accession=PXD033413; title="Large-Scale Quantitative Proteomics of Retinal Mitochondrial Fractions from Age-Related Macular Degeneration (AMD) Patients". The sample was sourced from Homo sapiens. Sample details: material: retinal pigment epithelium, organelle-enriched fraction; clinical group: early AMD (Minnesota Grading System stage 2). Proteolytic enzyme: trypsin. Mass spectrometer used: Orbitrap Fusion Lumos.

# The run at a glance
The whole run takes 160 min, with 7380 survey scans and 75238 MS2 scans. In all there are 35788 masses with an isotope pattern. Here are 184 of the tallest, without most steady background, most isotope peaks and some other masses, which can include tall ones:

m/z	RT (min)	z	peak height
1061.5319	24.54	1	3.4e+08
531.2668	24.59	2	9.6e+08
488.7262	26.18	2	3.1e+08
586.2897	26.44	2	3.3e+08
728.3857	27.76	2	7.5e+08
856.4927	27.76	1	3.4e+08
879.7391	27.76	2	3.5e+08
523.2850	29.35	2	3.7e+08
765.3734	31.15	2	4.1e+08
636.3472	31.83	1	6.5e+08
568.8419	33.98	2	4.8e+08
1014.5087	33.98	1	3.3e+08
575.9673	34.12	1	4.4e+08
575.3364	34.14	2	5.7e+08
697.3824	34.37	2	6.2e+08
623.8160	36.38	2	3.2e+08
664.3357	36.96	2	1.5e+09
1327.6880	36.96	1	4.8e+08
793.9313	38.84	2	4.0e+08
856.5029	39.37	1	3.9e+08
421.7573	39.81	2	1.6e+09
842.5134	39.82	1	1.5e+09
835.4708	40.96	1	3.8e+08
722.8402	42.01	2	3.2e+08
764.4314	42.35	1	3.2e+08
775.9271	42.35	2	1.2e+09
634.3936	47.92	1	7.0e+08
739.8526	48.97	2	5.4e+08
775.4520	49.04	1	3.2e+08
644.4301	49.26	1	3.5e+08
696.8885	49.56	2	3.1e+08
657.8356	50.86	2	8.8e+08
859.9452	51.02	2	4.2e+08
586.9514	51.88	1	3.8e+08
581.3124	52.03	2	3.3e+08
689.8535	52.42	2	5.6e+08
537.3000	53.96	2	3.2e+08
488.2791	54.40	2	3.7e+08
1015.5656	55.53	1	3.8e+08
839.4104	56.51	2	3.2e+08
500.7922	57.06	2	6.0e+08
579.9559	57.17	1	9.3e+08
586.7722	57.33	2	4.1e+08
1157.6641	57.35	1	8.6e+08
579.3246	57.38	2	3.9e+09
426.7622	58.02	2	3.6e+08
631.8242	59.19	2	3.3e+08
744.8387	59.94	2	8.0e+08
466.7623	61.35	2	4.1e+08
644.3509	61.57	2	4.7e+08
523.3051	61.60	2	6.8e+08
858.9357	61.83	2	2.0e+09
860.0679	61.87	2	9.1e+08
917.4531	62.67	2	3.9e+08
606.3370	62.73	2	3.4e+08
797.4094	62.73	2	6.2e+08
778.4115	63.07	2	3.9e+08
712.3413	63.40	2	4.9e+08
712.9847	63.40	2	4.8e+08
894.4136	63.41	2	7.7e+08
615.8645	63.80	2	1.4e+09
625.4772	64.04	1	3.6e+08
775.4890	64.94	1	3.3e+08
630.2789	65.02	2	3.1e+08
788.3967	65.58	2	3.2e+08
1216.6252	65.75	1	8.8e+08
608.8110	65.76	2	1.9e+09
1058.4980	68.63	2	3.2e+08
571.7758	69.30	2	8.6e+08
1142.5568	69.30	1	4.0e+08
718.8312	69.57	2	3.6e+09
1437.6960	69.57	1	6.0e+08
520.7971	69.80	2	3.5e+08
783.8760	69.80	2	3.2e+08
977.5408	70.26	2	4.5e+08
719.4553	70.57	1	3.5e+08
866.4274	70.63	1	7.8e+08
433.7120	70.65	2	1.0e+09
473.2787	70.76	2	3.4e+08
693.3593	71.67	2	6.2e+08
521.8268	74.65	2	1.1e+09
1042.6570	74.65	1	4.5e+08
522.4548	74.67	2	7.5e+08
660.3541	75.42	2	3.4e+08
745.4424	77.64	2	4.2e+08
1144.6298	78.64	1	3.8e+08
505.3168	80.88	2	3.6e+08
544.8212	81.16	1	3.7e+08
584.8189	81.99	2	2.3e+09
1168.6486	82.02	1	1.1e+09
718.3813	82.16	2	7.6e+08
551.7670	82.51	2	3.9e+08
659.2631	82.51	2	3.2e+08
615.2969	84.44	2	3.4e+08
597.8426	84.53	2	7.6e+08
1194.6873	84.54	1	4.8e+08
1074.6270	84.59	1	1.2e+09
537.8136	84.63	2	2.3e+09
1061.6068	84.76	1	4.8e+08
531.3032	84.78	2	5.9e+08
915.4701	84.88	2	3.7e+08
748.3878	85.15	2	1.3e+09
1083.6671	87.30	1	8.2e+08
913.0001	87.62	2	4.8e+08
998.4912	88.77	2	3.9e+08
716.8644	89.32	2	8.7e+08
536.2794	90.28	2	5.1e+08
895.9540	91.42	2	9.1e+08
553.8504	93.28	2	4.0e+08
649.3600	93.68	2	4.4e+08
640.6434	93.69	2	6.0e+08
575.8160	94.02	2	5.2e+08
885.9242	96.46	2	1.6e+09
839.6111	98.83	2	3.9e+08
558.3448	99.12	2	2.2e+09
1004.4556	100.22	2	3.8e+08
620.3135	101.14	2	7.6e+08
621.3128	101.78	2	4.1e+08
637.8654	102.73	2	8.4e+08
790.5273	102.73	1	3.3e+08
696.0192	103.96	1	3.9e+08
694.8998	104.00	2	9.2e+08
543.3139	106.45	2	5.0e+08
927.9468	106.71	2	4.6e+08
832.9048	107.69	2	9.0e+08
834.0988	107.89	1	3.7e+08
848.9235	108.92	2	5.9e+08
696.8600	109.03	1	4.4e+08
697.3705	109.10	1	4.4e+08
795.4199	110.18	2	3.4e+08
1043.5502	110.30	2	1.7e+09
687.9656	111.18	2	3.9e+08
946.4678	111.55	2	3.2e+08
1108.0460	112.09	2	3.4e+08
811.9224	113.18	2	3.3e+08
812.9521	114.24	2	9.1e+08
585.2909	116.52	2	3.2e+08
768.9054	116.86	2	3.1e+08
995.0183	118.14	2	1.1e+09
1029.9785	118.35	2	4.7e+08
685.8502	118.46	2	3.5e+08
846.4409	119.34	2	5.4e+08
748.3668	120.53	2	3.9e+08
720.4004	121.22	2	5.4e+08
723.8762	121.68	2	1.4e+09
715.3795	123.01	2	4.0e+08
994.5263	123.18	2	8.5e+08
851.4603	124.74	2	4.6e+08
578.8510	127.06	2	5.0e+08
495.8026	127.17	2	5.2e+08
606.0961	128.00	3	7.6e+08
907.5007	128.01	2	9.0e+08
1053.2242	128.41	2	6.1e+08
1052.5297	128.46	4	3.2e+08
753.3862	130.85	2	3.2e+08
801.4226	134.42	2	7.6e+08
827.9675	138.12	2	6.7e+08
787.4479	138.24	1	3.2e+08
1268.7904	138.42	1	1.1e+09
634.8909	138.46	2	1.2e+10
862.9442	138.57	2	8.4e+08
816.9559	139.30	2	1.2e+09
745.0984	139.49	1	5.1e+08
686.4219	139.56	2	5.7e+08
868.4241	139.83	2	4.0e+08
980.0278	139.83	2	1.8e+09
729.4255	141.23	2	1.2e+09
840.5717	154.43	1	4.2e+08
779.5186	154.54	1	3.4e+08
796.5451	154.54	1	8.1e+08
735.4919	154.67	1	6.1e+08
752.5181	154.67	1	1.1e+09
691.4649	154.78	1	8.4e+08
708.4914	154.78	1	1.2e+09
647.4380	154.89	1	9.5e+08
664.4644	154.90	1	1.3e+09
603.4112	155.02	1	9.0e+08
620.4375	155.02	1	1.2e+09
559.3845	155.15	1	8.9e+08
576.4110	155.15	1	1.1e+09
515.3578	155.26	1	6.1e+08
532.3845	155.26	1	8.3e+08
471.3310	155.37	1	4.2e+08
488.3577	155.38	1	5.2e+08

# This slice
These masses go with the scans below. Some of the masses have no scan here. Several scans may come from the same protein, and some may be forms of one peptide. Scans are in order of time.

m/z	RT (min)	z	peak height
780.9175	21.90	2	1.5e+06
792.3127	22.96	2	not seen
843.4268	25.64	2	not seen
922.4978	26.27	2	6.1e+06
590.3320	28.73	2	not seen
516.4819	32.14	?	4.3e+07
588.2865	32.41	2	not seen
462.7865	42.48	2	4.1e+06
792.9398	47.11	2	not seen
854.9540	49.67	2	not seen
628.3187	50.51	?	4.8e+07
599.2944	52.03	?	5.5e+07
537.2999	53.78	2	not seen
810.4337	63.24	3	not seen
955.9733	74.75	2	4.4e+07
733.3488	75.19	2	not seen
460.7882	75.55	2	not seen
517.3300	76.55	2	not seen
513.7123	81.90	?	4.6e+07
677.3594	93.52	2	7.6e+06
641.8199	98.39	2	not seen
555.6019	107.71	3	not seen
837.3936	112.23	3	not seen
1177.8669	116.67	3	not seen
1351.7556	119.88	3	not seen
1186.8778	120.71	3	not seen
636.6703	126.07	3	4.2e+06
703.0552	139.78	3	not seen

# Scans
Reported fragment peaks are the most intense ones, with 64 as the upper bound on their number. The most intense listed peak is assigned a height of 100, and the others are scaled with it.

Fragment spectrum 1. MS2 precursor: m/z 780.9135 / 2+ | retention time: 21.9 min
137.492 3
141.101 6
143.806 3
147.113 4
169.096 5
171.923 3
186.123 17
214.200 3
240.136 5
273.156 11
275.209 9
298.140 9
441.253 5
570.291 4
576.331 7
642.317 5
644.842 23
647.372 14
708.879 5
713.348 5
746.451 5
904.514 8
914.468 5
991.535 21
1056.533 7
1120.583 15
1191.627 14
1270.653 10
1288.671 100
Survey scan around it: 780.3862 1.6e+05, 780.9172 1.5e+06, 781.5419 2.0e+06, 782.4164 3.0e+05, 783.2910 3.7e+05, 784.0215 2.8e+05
Fragment annotation: y1 = 147.113; y2 = 275.209; y5 = 576.331; y6 = 647.372; y7 = 746.451; y9 = 904.514; y10 = 991.535; y11 = 1120.583; y12 = 1191.627; y13 = 1288.671; y13²⁺ = 644.842; y14²⁺ = 708.879; b3 = 273.156; b5 = 441.253; b6 = 570.291; b10 = 914.468; b12 = 1056.533; y13-H2O = 1270.653; internal-PA-CO = 141.101; internal-PA = 169.096; internal-GK = 186.123; internal-PAE = 298.140
Top candidate: SGKPAESSAVAATEKK
Probability correct: 99%
Protein: NADH dehydrogenase [ubiquinone] 1 alpha subcomplex subunit 7 (NDUFA7, O95182)

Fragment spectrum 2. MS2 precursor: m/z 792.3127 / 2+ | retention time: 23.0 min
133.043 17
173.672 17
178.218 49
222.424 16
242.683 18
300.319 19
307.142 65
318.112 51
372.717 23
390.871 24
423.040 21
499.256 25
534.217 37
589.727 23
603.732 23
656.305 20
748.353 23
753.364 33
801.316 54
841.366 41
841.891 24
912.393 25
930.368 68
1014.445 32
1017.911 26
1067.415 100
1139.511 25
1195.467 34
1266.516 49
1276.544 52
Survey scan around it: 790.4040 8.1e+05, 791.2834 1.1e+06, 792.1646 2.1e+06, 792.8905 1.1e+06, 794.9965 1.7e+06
Fragment annotation: y6 = 801.316; y7 = 930.368; y8 = 1067.415; y8²⁺ = 534.217; y9 = 1195.467; y10 = 1266.516; b3 = 318.112; y9-NH3²⁺ = 589.727; C(cam) immonium = 133.043
Top candidate: DAMAQHESSC(+57.02)EYR
Probability correct: 90%
Protein: 1-phosphatidylinositol 4,5-bisphosphate phosphodiesterase epsilon-1 (PLCE1, Q9P212)

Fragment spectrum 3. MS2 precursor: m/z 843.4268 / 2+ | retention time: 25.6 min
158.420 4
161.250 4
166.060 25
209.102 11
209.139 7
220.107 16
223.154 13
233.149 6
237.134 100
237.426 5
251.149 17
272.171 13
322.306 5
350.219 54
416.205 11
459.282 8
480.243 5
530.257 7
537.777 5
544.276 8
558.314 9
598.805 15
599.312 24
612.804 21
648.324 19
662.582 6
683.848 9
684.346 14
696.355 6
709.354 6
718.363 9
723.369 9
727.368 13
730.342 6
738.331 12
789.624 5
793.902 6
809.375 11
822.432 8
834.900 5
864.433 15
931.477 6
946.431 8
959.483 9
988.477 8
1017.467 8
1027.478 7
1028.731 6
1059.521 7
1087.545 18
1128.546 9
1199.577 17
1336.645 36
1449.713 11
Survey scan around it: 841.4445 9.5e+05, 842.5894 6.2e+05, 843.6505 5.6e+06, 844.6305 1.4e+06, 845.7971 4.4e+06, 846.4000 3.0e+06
Fragment annotation: y2 = 233.149; y6 = 599.312; y7 = 727.368; y8 = 864.433; y9 = 1027.478; y10 = 1128.546; y11 = 1199.577; y12 = 1336.645; y13 = 1449.713; y14²⁺ = 793.902; b2 = 237.134; b3 = 350.219; b5 = 558.314; b7 = 822.432; b8 = 959.483; b8²⁺ = 480.243; b9 = 1087.545; b9²⁺ = 544.276; b10²⁺ = 612.804; b11²⁺ = 648.324; b12²⁺ = 683.848; y7-H2O = 709.354; b13-H2O²⁺ = 718.363; a2 = 209.139; p-NH3²⁺ = 834.900; internal-HA = 209.102; internal-HI-CO = 223.154; internal-HI = 251.149; b12²⁺ 13C = 684.346
Top candidate: VHIHATYHQHAASTI
Probability correct: 99%
Protein: Basigin (BSG, P35613)

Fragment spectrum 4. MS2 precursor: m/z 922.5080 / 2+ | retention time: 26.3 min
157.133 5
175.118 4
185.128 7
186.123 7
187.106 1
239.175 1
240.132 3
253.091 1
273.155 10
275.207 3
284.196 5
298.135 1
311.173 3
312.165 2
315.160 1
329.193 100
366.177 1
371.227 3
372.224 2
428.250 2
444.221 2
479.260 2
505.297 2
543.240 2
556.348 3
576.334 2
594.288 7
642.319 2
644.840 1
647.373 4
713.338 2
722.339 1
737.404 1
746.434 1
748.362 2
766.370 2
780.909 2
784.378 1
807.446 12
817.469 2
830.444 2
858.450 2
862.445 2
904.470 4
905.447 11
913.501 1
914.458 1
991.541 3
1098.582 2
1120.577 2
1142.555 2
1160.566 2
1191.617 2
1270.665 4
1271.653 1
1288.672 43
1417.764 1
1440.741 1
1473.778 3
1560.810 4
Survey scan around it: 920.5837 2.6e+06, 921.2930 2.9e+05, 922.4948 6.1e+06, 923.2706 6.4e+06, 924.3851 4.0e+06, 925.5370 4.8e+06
Against scan 1, this peptide measures about 283.19 Da heavier. The peaks in common include that scan's y5, y6, y7, y10, y11, y12, y13 and y13²⁺. Shifted by that mass: that scan's b3 to 556.348 (b6 here).
Fragment annotation: y2 = 275.207; y4 = 505.297; y5 = 576.334; y6 = 647.373; y7 = 746.434; y8 = 817.469; y10 = 991.541; y11 = 1120.577; y12 = 1191.617; y13 = 1288.672; y13²⁺ = 644.840; y15 = 1473.778; y15²⁺ = 737.404; y16 = 1560.810; y16²⁺ = 780.909; y17²⁺ = 830.444; b2 = 185.128; b3 = 284.196; b4 = 371.227; b5 = 428.250; b6 = 556.348; b12 = 1098.582; b16 = 1440.741; y13-H2O = 1270.665; y13-NH3 = 1271.653; a2 = 157.133; p-H2O²⁺ = 913.501; internal-SGK = 273.155; internal-VSGK = 372.224; internal-PAESSA = 543.240
Top candidate: ALVSGKPAESSAVAATEKK
Probability correct: 99%
Protein: NADH dehydrogenase [ubiquinone] 1 alpha subcomplex subunit 7 (NDUFA7, O95182)

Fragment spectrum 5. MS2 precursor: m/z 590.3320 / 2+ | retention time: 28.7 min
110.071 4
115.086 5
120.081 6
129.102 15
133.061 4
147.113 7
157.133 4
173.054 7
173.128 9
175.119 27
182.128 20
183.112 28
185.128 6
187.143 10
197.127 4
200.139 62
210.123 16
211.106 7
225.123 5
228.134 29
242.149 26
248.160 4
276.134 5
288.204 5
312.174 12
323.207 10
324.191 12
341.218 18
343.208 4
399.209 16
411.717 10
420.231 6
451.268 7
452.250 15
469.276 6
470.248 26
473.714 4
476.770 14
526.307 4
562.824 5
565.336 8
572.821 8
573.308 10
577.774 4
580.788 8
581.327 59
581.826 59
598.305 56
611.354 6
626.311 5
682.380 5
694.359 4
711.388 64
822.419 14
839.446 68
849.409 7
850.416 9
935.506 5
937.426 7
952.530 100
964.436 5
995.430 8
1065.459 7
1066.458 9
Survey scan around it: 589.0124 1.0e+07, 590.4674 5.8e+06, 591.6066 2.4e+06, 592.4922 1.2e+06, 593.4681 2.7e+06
Fragment annotation: y1 = 175.119; y2 = 312.174; y3 = 399.209; y4 = 470.248; y5 = 598.305; y6 = 711.388; y7 = 839.446; y7²⁺ = 420.231; y8 = 952.530; y8²⁺ = 476.770; y9²⁺ = 526.307; b2 = 228.134; b3 = 341.218; b4 = 469.276; y6-NH3 = 694.359; y7-NH3 = 822.419; y7-NH3²⁺ = 411.717; y8-NH3 = 935.506; b2-H2O = 210.123; b2-NH3 = 211.106; b3-H2O = 323.207; b3-NH3 = 324.191; b4-H2O = 451.268; b4-NH3 = 452.250; b5-NH3 = 565.336; a2 = 200.139; p-H2O²⁺ = 581.327; internal-LQ = 242.149; H immonium = 110.071; p-H2O²⁺ 13C = 581.826
Top candidate: QVLQLQASHR
Probability correct: 99%
Protein: Ribosome-binding protein 1 (RRBP1, Q9P2E9)

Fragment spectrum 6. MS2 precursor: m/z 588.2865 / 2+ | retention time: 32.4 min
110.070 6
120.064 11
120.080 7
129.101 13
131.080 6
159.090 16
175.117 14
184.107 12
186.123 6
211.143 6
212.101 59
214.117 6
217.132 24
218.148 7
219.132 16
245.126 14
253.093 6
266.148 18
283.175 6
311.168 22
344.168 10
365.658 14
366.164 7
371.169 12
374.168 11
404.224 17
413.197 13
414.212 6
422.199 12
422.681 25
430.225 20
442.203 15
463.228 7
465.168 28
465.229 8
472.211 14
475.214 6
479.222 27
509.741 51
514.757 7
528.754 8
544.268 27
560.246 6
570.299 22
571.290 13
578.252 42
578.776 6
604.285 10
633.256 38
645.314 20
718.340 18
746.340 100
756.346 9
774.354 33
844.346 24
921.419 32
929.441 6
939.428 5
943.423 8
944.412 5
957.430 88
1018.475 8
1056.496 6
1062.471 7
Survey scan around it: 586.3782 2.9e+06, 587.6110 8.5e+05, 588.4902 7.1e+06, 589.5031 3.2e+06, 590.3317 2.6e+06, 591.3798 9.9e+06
Fragment annotation: y1 = 120.064; y2 = 219.132; y4 = 430.225; y10 = 1062.471; b2 = 211.143; b4 = 463.228; b5 = 578.252; b7 = 746.340; b8²⁺ = 422.199; b9 = 957.430; b9²⁺ = 479.222; b10 = 1056.496; b10²⁺ = 528.754; y4-NH3 = 413.197; b5-H2O = 560.246; b9-H2O = 939.428; a7 = 718.340; a9 = 929.441; internal-PAP = 266.148; internal-PNV = 311.168; internal-PDHD = 465.168; internal-PDHDPA = 633.256; H immonium = 110.070
Top candidate: IPDHDPAPNVT
Probability correct: 99%
Protein: Ribosome-binding protein 1 (RRBP1, Q9P2E9)

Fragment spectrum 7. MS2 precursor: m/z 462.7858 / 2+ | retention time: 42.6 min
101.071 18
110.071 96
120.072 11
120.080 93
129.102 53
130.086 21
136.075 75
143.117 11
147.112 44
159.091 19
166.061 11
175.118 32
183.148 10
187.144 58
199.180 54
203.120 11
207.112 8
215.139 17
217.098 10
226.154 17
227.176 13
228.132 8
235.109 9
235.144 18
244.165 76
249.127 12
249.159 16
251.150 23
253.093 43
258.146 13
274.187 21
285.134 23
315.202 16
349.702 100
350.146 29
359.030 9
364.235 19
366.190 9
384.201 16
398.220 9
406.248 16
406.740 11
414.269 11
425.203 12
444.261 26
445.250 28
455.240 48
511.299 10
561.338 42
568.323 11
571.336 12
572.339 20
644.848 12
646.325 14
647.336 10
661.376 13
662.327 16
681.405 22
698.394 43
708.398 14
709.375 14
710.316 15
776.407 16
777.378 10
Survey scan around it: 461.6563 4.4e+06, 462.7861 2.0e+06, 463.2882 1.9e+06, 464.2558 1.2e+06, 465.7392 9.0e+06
Fragment annotation: y1 = 147.112; y2 = 244.165; y3 = 315.202; y4 = 414.269; y5 = 561.338; y6 = 698.394; y6²⁺ = 349.702; y7²⁺ = 406.248; b2 = 227.176; b3 = 364.235; b4 = 511.299; b6 = 681.405; y1-H2O = 129.102; y1-NH3 = 130.086; y2-H2O = 226.154; a2 = 199.180; internal-LH = 251.150; internal-HF = 285.134; internal-HFV = 384.201; internal-LHF = 398.220; internal-HFVA = 455.240; H immonium = 110.071; F immonium = 120.080
Top candidate: LLHFVAPK
Probability correct: 99%
Protein: 1-phosphatidylinositol 4,5-bisphosphate phosphodiesterase epsilon-1 (PLCE1, Q9P212)

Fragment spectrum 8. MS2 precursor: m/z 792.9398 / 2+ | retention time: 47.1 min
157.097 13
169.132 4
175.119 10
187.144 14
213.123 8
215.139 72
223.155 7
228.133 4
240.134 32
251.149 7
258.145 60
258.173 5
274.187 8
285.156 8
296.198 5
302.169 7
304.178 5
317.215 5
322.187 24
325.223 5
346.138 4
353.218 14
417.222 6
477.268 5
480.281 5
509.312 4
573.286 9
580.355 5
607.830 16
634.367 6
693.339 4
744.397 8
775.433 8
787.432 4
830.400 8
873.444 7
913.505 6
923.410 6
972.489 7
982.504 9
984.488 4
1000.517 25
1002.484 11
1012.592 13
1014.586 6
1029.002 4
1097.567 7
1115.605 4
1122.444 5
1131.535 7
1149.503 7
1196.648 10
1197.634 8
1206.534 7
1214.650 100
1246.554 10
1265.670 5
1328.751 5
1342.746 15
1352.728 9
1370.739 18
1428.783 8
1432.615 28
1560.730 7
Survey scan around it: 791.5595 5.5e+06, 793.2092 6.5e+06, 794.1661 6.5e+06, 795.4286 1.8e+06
Fragment annotation: y2 = 215.139; y3 = 302.169; y6 = 573.286; y11 = 1214.650; y11²⁺ = 607.830; y13 = 1428.783; b2 = 157.097; b3 = 258.145; b9 = 1012.592; b13 = 1370.739; y11-H2O = 1196.648; y11-NH3 = 1197.634; b3-H2O = 240.134; b4-H2O = 353.218; b13-H2O = 1352.728; a13 = 1342.746; internal-PYR = 417.222
Top candidate: GVTIPYRPKPSSSPV
Probability correct: 99%
Protein: Poly(rC)-binding protein 2 (PCBP2, Q15366)

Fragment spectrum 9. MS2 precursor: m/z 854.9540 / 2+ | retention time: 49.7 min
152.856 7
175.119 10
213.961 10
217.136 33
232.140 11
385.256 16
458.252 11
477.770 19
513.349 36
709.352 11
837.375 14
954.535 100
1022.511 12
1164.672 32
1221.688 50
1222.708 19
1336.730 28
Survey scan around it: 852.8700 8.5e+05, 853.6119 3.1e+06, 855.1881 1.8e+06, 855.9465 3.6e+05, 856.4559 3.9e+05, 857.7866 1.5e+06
Fragment annotation: y1 = 175.119; y3 = 385.256; y4 = 513.349; y9 = 954.535; y9²⁺ = 477.770; y11 = 1164.672; y12 = 1221.688; y13 = 1336.730; a2 = 217.136
Top candidate: MIQDGPLPTGADKPLR
Probability correct: 90%
Protein: Far upstream element-binding protein 3 (FUBP3, Q96I24)

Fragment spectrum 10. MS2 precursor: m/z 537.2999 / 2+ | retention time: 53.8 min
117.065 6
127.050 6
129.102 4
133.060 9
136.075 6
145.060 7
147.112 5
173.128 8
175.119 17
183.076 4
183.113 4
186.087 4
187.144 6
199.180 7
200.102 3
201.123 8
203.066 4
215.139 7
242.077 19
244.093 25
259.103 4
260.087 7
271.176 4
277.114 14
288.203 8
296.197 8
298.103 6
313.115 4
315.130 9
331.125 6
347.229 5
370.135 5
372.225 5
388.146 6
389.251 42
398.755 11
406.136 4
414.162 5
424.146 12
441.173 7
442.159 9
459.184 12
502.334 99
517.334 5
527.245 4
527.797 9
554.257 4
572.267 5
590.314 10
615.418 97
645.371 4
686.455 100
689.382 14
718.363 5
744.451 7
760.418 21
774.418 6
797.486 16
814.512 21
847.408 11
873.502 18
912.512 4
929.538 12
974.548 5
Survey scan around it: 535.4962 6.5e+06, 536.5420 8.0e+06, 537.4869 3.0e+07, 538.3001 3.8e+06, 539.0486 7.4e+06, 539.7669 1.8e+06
Fragment annotation: y1 = 175.119; y2 = 288.203; y3 = 389.251; y4 = 502.334; y5 = 615.418; y6 = 686.455; y7 = 814.512; y8 = 929.538; b2 = 145.060; b3 = 260.087; b4 = 388.146; b5 = 459.184; b6 = 572.267; y2-NH3 = 271.176; y3-NH3 = 372.225; y7-NH3 = 797.486; y7-H2O²⁺ = 398.755; y8-NH3 = 912.512; b2-H2O = 127.050; b3-H2O = 242.077; b4-H2O = 370.135; b5-H2O = 441.173; b5-NH3 = 442.159; b6-H2O = 554.257; a2 = 117.065; internal-IT-CO = 187.144; internal-QA = 200.102; internal-SD = 203.066; internal-IT = 215.139; internal-DQ = 244.093; internal-SDQ-H2O = 313.115; internal-DQA = 315.130; internal-SDQ = 331.125
Top candidate: GSDQAIITLR
Probability correct: 99%
Protein: Basigin (BSG, P35613)

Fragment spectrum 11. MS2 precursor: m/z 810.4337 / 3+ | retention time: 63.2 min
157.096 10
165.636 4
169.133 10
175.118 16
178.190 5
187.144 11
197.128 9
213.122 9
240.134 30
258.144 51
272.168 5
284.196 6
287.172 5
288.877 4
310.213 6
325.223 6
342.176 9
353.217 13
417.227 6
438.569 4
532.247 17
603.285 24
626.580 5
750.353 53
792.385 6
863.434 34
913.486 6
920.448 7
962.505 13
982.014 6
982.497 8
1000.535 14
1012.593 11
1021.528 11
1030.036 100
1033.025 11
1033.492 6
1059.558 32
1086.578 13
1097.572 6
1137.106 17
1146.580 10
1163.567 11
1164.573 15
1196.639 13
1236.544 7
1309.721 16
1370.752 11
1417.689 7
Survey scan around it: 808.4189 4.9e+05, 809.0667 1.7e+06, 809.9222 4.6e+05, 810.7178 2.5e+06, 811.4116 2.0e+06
Compared with scan 8, the neutral mass is about 844.41 Da heavier. Shared peaks include scan 8's b2, b3, b9 and b13. Shifted by that mass, divided by the ion's charge: that scan's y2 to 1059.558 (y10 here), y3 to 1146.580 (y11 here), y6 to 1417.689 (y14 here), y11²⁺ to 1030.036 (y19²⁺ here).
Fragment annotation: y1 = 175.118; y5 = 532.247; y6 = 603.285; y7 = 750.353; y8 = 863.434; y9 = 962.505; y10 = 1059.558; y11 = 1146.580; y14 = 1417.689; y19²⁺ = 1030.036; y20²⁺ = 1086.578; y21²⁺ = 1137.106; b2 = 157.096; b3 = 258.144; b9 = 1012.593; b13 = 1370.752; y19-NH3²⁺ = 1021.528; b3-H2O = 240.134; b4-H2O = 353.217; internal-PV-CO = 169.133; internal-PV = 197.128; internal-PVI = 310.213; internal-PYR = 417.227
Top candidate: GVTIPYRPKPSSSPVIFAGGQDR
Probability correct: 99%
Protein: Poly(rC)-binding protein 2 (PCBP2, Q15366)

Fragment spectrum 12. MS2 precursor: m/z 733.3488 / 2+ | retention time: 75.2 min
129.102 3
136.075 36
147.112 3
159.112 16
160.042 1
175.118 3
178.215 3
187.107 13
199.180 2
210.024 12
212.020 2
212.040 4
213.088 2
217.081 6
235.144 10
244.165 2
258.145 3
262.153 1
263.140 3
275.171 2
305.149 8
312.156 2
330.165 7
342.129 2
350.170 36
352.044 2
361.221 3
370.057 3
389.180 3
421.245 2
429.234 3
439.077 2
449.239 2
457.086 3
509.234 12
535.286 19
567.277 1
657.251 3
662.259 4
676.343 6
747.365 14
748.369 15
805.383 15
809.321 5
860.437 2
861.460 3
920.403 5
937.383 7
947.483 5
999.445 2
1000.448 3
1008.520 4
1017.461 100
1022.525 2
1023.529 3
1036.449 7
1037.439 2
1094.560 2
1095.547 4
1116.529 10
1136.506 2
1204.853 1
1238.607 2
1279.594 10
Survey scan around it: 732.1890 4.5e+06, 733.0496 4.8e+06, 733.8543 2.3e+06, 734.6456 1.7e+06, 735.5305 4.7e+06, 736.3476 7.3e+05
Fragment annotation: y1 = 175.118; y2 = 262.153; y3 = 361.221; y5 = 676.343; y6 = 805.383; y7 = 920.403; y8 = 1017.461; y8²⁺ = 509.234; y9 = 1116.529; y10 = 1279.594; b2 = 187.107; b3 = 350.170; b4 = 449.239; y8-H2O = 999.445; a2 = 159.112; a4 = 421.245; internal-PD = 213.088; internal-VY-CO = 235.144; internal-VY = 263.140; internal-VPD = 312.156; internal-PDE = 342.129; internal-PDEWE = 657.251; Y immonium = 136.075
Top candidate: SVYVPDEWEVSR
Probability correct: 99%
Protein: Insulin receptor (INSR, P06213)

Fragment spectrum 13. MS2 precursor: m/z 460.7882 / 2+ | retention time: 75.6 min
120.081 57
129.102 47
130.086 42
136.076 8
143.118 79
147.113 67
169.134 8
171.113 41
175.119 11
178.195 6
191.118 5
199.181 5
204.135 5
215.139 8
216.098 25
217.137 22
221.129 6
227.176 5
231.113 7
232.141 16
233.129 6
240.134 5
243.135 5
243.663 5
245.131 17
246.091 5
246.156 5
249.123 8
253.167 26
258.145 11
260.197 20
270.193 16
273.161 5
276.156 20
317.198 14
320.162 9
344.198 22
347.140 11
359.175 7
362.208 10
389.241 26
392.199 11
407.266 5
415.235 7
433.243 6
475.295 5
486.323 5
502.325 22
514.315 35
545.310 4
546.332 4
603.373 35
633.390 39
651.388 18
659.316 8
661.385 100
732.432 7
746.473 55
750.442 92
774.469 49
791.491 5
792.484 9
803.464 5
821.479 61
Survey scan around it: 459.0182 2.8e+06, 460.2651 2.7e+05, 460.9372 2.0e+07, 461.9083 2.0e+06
Fragment annotation: y1 = 147.113; y2 = 260.197; y3 = 407.266; y5 = 651.388; b2 = 270.193; b4 = 514.315; b5 = 661.385; b6 = 774.469; y1-H2O = 129.102; y1-NH3 = 130.086; b2-NH3 = 253.167; a4 = 486.323; a5 = 633.390; a6 = 746.473; internal-PFF = 392.199; F immonium = 120.081
Top candidate: IRPFFLK
Probability correct: 90%
Protein: Receptor expression-enhancing protein 5 (REEP5, Q00765)

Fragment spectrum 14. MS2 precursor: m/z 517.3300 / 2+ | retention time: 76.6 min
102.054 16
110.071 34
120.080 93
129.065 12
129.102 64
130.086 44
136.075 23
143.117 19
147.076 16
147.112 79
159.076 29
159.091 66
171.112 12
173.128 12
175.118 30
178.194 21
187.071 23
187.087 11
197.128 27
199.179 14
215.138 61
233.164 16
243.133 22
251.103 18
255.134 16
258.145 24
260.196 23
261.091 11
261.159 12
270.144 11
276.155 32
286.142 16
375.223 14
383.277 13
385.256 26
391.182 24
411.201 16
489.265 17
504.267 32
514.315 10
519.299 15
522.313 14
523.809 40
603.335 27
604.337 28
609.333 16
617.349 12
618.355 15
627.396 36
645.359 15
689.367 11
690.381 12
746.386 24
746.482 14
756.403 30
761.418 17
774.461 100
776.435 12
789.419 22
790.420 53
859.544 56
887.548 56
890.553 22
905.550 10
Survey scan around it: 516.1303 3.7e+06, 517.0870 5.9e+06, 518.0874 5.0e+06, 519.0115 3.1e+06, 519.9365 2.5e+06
Compared with scan 13, this peptide measures about 113.08 Da heavier. Recurring here: that scan's y1 and y2. Shifted by that mass: scan 13's b2 to 383.277 (b3 here), b4 to 627.396 (b5 here), b5 to 774.461 (b6 here), b6 to 887.548 (b7 here).
Fragment annotation: y1 = 147.112; y2 = 260.196; b3 = 383.277; b5 = 627.396; b6 = 774.461; b7 = 887.548; y1-H2O = 129.102; y1-NH3 = 130.086; a2 = 199.179; internal-IRPF = 514.315; F immonium = 120.080
Top candidate: IIRPFFLK
Probability correct: 95%
Protein: Receptor expression-enhancing protein 5 (REEP5, Q00765)

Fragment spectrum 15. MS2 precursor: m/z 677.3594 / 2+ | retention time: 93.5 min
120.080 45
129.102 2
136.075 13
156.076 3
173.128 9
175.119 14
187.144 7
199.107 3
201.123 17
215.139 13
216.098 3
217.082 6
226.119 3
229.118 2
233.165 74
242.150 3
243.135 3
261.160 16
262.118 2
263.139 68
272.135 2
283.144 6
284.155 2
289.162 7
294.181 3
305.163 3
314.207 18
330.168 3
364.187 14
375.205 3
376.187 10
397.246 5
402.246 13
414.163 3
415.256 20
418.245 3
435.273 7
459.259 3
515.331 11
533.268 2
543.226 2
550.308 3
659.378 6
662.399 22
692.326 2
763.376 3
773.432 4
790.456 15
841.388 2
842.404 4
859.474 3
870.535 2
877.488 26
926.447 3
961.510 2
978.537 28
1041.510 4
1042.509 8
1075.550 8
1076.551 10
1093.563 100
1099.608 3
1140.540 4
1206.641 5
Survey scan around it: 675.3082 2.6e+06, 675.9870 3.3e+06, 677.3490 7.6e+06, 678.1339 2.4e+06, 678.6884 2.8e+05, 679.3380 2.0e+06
Fragment annotation: y1 = 175.119; y2 = 289.162; y3 = 402.246; y4 = 515.331; y5 = 662.399; y6 = 790.456; y7 = 877.488; y8 = 978.537; y9 = 1093.563; y10 = 1206.641; b2 = 261.160; b3 = 376.187; b6 = 692.326; y2-NH3 = 272.135; y6-NH3 = 773.432; y7-H2O = 859.474; y8-NH3 = 961.510; y9-H2O = 1075.550; a2 = 233.165; internal-ID-CO = 201.123; internal-SQ = 216.098; internal-DT = 217.082; internal-ID = 229.118; internal-IDT = 330.168; F immonium = 120.080; y9-H2O 13C = 1076.551
Top candidate: FIDTSQFILNR
Probability correct: 99%
Protein: Mitochondrial import inner membrane translocase subunit Tim8 A (TIMM8A, O60220)

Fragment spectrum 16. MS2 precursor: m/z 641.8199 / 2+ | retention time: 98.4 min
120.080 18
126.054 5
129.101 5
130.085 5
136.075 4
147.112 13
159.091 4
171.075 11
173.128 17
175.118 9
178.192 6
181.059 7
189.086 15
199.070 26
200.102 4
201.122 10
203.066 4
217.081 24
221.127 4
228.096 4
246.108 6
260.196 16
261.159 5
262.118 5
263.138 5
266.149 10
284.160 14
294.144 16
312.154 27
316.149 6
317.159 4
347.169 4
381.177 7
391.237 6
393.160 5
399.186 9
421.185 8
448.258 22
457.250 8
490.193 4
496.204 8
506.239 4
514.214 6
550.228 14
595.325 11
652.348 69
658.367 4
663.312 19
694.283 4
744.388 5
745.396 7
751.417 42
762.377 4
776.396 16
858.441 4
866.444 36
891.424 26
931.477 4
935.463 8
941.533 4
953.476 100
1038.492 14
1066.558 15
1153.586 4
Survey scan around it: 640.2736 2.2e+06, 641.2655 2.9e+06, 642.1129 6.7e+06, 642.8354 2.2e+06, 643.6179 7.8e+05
Fragment annotation: y1 = 147.112; y2 = 260.196; y3 = 391.237; y4 = 448.258; y5 = 595.325; y6 = 652.348; y7 = 751.417; y8 = 866.444; y9 = 953.476; y10 = 1066.558; y11 = 1153.586; b2 = 217.081; y1-H2O = 129.101; y1-NH3 = 130.085; y9-H2O = 935.463; b2-H2O = 199.070; b3-H2O = 312.154; b4-H2O = 399.186; b5-H2O = 514.214; a2 = 189.086; internal-SI-CO = 173.128; internal-SI = 201.122; internal-SD = 203.066; internal-GFG = 262.118; internal-ISD = 316.149; internal-GFGM = 393.160; F immonium = 120.080
Top candidate: ESISDVGFGMLK
Probability correct: 99%
Protein: Alkyldihydroxyacetonephosphate synthase, peroxisomal (AGPS, O00116)

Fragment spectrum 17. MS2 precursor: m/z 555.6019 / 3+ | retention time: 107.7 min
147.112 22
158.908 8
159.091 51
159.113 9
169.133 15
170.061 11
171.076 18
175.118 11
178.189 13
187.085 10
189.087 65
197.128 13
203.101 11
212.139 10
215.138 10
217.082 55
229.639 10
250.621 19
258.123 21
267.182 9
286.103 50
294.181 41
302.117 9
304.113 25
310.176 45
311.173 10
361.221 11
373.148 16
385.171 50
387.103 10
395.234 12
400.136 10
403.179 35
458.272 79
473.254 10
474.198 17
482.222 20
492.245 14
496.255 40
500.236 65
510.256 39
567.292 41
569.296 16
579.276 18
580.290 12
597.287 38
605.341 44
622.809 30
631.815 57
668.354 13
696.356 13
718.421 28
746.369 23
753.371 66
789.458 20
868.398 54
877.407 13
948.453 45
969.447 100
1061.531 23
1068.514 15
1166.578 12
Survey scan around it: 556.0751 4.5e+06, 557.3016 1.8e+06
Fragment annotation: y1 = 147.112; y2 = 310.176; y3 = 496.255; y4 = 567.292; y5 = 753.371; y6 = 868.398; y7 = 969.447; y8 = 1068.514; y10²⁺ = 631.815; b2 = 217.082; b3 = 304.113; b4 = 403.179; b5 = 500.236; b6 = 597.287; b7 = 696.356; y10-H2O²⁺ = 622.809; b3-H2O = 286.103; b4-H2O = 385.171; b5-H2O = 482.222; b6-H2O = 579.276; a2 = 189.087; a6 = 569.296; internal-VP-CO = 169.133; internal-VP = 197.128; internal-WA = 258.123; internal-VPP = 294.181; internal-DWA = 373.148; internal-TDWA = 474.198; internal-PPVTD = 510.256; W immonium = 159.091
Top candidate: SESVPPVTDWAWYK
Probability correct: 99%
Protein: Basigin (BSG, P35613)
Probably co-isolated: KPLEDYMALFPSVR, 3+, precursor 555.96. Ions: y1 = 175.118; y3 = 361.221; y4 = 458.272; y5 = 605.341; y6 = 718.421; b6 = 746.369; y7 = 789.458; b7 = 877.407; b8 = 948.453; b9 = 1061.531

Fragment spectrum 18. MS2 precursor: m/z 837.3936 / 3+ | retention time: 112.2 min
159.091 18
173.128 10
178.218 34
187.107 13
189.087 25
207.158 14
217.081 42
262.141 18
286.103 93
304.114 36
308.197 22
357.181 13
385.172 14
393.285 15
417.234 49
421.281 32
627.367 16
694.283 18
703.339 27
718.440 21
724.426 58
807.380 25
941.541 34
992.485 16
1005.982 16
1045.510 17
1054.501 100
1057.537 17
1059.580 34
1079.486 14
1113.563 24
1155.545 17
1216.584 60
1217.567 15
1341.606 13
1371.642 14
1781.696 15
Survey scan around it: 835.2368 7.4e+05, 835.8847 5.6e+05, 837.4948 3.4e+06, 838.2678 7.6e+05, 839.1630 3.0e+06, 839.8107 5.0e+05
Relative to scan 17, this peptide measures about 845.38 Da heavier. Recurring here: scan 17's b2 and b3. Moved by the same mass, divided by the ion's charge: scan 17's y1 to 992.485 (y8 here), y2 to 1155.545 (y9 here), y3 to 1341.606 (y10 here), y10²⁺ to 1054.501 (y17²⁺ here).
Fragment annotation: y2 = 262.141; y6 = 694.283; y7 = 807.380; y8 = 992.485; y9 = 1155.545; y10 = 1341.606; y16²⁺ = 1005.982; y17²⁺ = 1054.501; b2 = 217.081; b3 = 304.114; y17-H2O²⁺ = 1045.510; b3-H2O = 286.103; b4-H2O = 385.172; a2 = 189.087; internal-SV = 187.107; W immonium = 159.091
Top candidate: SESVPPVTDWAWYK(+57.02)ITDSEDK
Probability correct: 90%
Protein: Basigin (BSG, P35613)

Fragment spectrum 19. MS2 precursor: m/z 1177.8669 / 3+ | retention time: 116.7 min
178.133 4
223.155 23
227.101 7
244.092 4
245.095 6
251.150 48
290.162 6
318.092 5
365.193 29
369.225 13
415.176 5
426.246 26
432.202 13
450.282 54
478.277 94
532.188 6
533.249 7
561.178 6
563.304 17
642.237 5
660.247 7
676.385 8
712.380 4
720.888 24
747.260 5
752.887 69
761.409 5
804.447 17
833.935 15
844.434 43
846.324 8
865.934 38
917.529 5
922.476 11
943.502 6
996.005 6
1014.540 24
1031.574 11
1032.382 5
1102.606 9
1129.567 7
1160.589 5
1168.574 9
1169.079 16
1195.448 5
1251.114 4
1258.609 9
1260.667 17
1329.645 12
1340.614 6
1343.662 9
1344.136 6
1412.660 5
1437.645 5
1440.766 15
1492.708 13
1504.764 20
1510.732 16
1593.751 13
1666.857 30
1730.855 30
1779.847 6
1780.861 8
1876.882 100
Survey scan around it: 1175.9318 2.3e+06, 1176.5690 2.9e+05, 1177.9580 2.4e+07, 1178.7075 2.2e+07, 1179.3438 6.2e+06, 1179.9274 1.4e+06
Fragment annotation: y3 = 369.225; y4 = 426.246; y5 = 563.304; y6 = 676.385; y7 = 804.447; y8 = 917.529; y9 = 1031.574; y10 = 1102.606; y12 = 1260.667; y14 = 1504.764; y14²⁺ = 752.887; y16 = 1730.855; y16²⁺ = 865.934; y17²⁺ = 922.476; y18²⁺ = 996.005; y21²⁺ = 1169.079; b5 = 532.188; b6 = 660.247; b7 = 846.324; b9 = 1032.382; b10 = 1195.448; y9-NH3 = 1014.540; y14-CH4SO = 1440.766; y14-CH4SO²⁺ = 720.888; y16-CH4SO = 1666.857; y16-CH4SO²⁺ = 833.935; b6-H2O = 642.237; internal-DSD = 318.092
Top candidate: VDSDDQWGEYSC(+57.02)VFLPEPM(+15.99)GTANIQLHGPPR
Probability correct: 99%
Protein: Basigin (BSG, P35613)
Probably co-isolated: HLGGIPWTYAEDAVPTLTPC(+57.02)R, 2+, precursor 1177.58. Ions: b2 = 251.150; b4 = 365.193; y3 = 432.202; b5 = 478.277; y4 = 533.249; b7 = 761.409; y7 = 844.434; y8 = 943.502; y10 = 1129.567; y11 = 1258.609; y12 = 1329.645; y13 = 1492.708; b14 = 1510.732; y14 = 1593.751; y16 = 1876.882

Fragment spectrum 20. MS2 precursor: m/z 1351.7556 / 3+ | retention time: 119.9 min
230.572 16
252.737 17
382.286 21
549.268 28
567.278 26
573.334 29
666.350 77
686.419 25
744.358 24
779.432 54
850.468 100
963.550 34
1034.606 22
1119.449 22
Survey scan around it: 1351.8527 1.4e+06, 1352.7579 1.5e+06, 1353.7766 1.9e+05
Fragment annotation: y6 = 686.419; b11²⁺ = 666.350; b13²⁺ = 779.432; b15²⁺ = 850.468
Top candidate: GRVWAMIIMLC(+57.02)LIAAVLSAFLDNVTTMLLFTPVTIR isolated at M+3
Probability correct: 55%
Could also be: something else (confidence 45%)
Protein: P protein (OCA2, Q04671), if the peptide is right

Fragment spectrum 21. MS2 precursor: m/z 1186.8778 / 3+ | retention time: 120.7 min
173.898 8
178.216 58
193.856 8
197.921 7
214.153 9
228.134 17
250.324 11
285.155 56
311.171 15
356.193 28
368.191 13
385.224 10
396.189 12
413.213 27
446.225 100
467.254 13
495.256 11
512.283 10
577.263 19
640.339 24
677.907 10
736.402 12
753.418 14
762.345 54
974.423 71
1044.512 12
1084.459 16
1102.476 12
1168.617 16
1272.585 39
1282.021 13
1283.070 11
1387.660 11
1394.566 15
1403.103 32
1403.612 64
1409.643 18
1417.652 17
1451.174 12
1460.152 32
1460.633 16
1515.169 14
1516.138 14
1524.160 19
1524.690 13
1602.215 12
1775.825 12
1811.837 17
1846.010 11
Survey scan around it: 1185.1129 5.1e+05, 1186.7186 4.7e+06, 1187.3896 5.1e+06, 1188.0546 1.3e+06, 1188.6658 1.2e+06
Fragment annotation: none made
Top candidate: unidentified

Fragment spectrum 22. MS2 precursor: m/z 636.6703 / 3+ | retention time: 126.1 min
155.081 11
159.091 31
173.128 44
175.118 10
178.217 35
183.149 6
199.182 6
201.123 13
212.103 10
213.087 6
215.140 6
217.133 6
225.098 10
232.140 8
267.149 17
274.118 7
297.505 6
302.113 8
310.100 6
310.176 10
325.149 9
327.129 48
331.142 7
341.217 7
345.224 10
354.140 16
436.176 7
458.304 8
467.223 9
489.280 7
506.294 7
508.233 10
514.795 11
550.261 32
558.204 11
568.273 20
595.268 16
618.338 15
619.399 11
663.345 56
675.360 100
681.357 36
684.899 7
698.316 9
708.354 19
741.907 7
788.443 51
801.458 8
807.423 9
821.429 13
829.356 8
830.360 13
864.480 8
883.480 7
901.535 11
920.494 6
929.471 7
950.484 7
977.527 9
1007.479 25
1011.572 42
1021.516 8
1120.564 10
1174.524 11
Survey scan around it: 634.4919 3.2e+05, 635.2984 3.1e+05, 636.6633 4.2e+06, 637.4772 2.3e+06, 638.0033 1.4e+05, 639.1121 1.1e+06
Fragment annotation: y1 = 175.118; y2 = 232.140; y3 = 345.224; y4 = 458.304; y5 = 618.338; y6 = 675.360; y7 = 788.443; y8 = 901.535; b2 = 225.098; b3 = 354.140; b4 = 467.223; b5 = 568.273; b6 = 681.357; b9 = 1007.479; b10 = 1120.564; b5-H2O = 550.261; b6-H2O = 663.345; internal-PN = 212.103; internal-LT = 215.140; internal-PND = 327.129; internal-IGC(+57.02) = 331.142
Top candidate: SHELTIPNDLIGC(+57.02)IIGR
Probability correct: 99%
Protein: Poly(rC)-binding protein 2 (PCBP2, Q15366)

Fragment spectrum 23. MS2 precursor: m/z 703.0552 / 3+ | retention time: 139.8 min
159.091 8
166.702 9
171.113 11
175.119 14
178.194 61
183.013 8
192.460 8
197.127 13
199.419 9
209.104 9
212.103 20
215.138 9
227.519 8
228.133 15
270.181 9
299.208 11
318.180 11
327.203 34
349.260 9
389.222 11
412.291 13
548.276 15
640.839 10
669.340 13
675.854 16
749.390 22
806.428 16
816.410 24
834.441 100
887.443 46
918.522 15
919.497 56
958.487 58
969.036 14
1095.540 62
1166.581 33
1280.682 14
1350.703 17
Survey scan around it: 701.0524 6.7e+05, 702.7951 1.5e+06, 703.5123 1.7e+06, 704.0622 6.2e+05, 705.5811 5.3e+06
Fragment annotation: y1 = 175.119; y6 = 669.340; y7 = 816.410; y8 = 887.443; y9 = 958.487; y10 = 1095.540; y10²⁺ = 548.276; y11 = 1166.581; y13 = 1350.703; y13²⁺ = 675.854; y14²⁺ = 749.390; y16²⁺ = 834.441; y18²⁺ = 919.497; y19²⁺ = 969.036; b2 = 171.113; b3 = 270.181; b4 = 327.203; a4 = 299.208; internal-AH = 209.104; internal-GIG = 228.133; internal-GLF = 318.180
Top candidate: GLVGIGLFALAHAAFSAAQHR
Probability correct: 99%
Protein: ER membrane protein complex subunit 5 (MMGT1, Q8N4V1)

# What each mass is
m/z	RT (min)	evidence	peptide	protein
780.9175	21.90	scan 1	SGKPAESSAVAATEKK	NDUFA7
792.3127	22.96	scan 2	DAMAQHESSC(+57.02)EYR	PLCE1
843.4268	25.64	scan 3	VHIHATYHQHAASTI	BSG
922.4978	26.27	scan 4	ALVSGKPAESSAVAATEKK	NDUFA7
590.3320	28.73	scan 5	QVLQLQASHR	RRBP1
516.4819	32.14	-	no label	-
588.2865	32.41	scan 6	IPDHDPAPNVT	RRBP1
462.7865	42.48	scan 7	LLHFVAPK	PLCE1
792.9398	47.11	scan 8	GVTIPYRPKPSSSPV	PCBP2
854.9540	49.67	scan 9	MIQDGPLPTGADKPLR	FUBP3
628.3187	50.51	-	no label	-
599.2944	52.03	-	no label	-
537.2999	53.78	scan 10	GSDQAIITLR	BSG
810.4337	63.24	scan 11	GVTIPYRPKPSSSPVIFAGGQDR	PCBP2
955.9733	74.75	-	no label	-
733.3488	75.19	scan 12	SVYVPDEWEVSR	INSR
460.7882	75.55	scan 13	IRPFFLK	REEP5
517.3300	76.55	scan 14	IIRPFFLK	REEP5
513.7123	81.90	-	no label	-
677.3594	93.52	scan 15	FIDTSQFILNR	TIMM8A
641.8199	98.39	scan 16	ESISDVGFGMLK	AGPS
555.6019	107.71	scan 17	SESVPPVTDWAWYK	BSG
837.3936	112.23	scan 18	SESVPPVTDWAWYK(+57.02)ITDSEDK	BSG
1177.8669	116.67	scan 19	VDSDDQWGEYSC(+57.02)VFLPEPM(+15.99)GTANIQLHGPPR	BSG
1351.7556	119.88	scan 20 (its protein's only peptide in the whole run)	GRVWAMIIMLC(+57.02)LIAAVLSAFLDNVTTMLLFTPVTIR isolated at M+3 (uncertain)	OCA2, if the peptide is right (rests on one peptide)
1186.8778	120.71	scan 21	no label	-
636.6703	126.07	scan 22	SHELTIPNDLIGC(+57.02)IIGR	PCBP2
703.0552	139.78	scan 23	GLVGIGLFALAHAAFSAAQHR	MMGT1

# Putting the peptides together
- Scans 1 and 4: 2 peptides of NADH dehydrogenase [ubiquinone] 1 alpha subcomplex subunit 7 (NDUFA7, O95182). These scans cover residues 75-93 of its 113 residues.
- Scans 2 and 7: 2 peptides of 1-phosphatidylinositol 4,5-bisphosphate phosphodiesterase epsilon-1 (PLCE1, Q9P212). These scans cover residues 676-688 and 985-992 of its 2302 residues.
- Scans 3, 10, 17, 18 and 19: 5 peptides of Basigin (BSG, P35613). These scans cover residues 79-93, 192-222, 244-264 and 308-317 of its 385 residues.
- Scans 5 and 6: 2 peptides of Ribosome-binding protein 1 (RRBP1, Q9P2E9). These scans cover residues 83-93 and 865-874 of its 1410 residues.
- Scans 8, 11 and 22: 3 peptides of Poly(rC)-binding protein 2 (PCBP2, Q15366). These scans cover residues 177-199 and 289-305 of its 365 residues.
- Scans 13 and 14: 2 peptides of Receptor expression-enhancing protein 5 (REEP5, Q00765). These scans cover residues 140-147 of its 189 residues.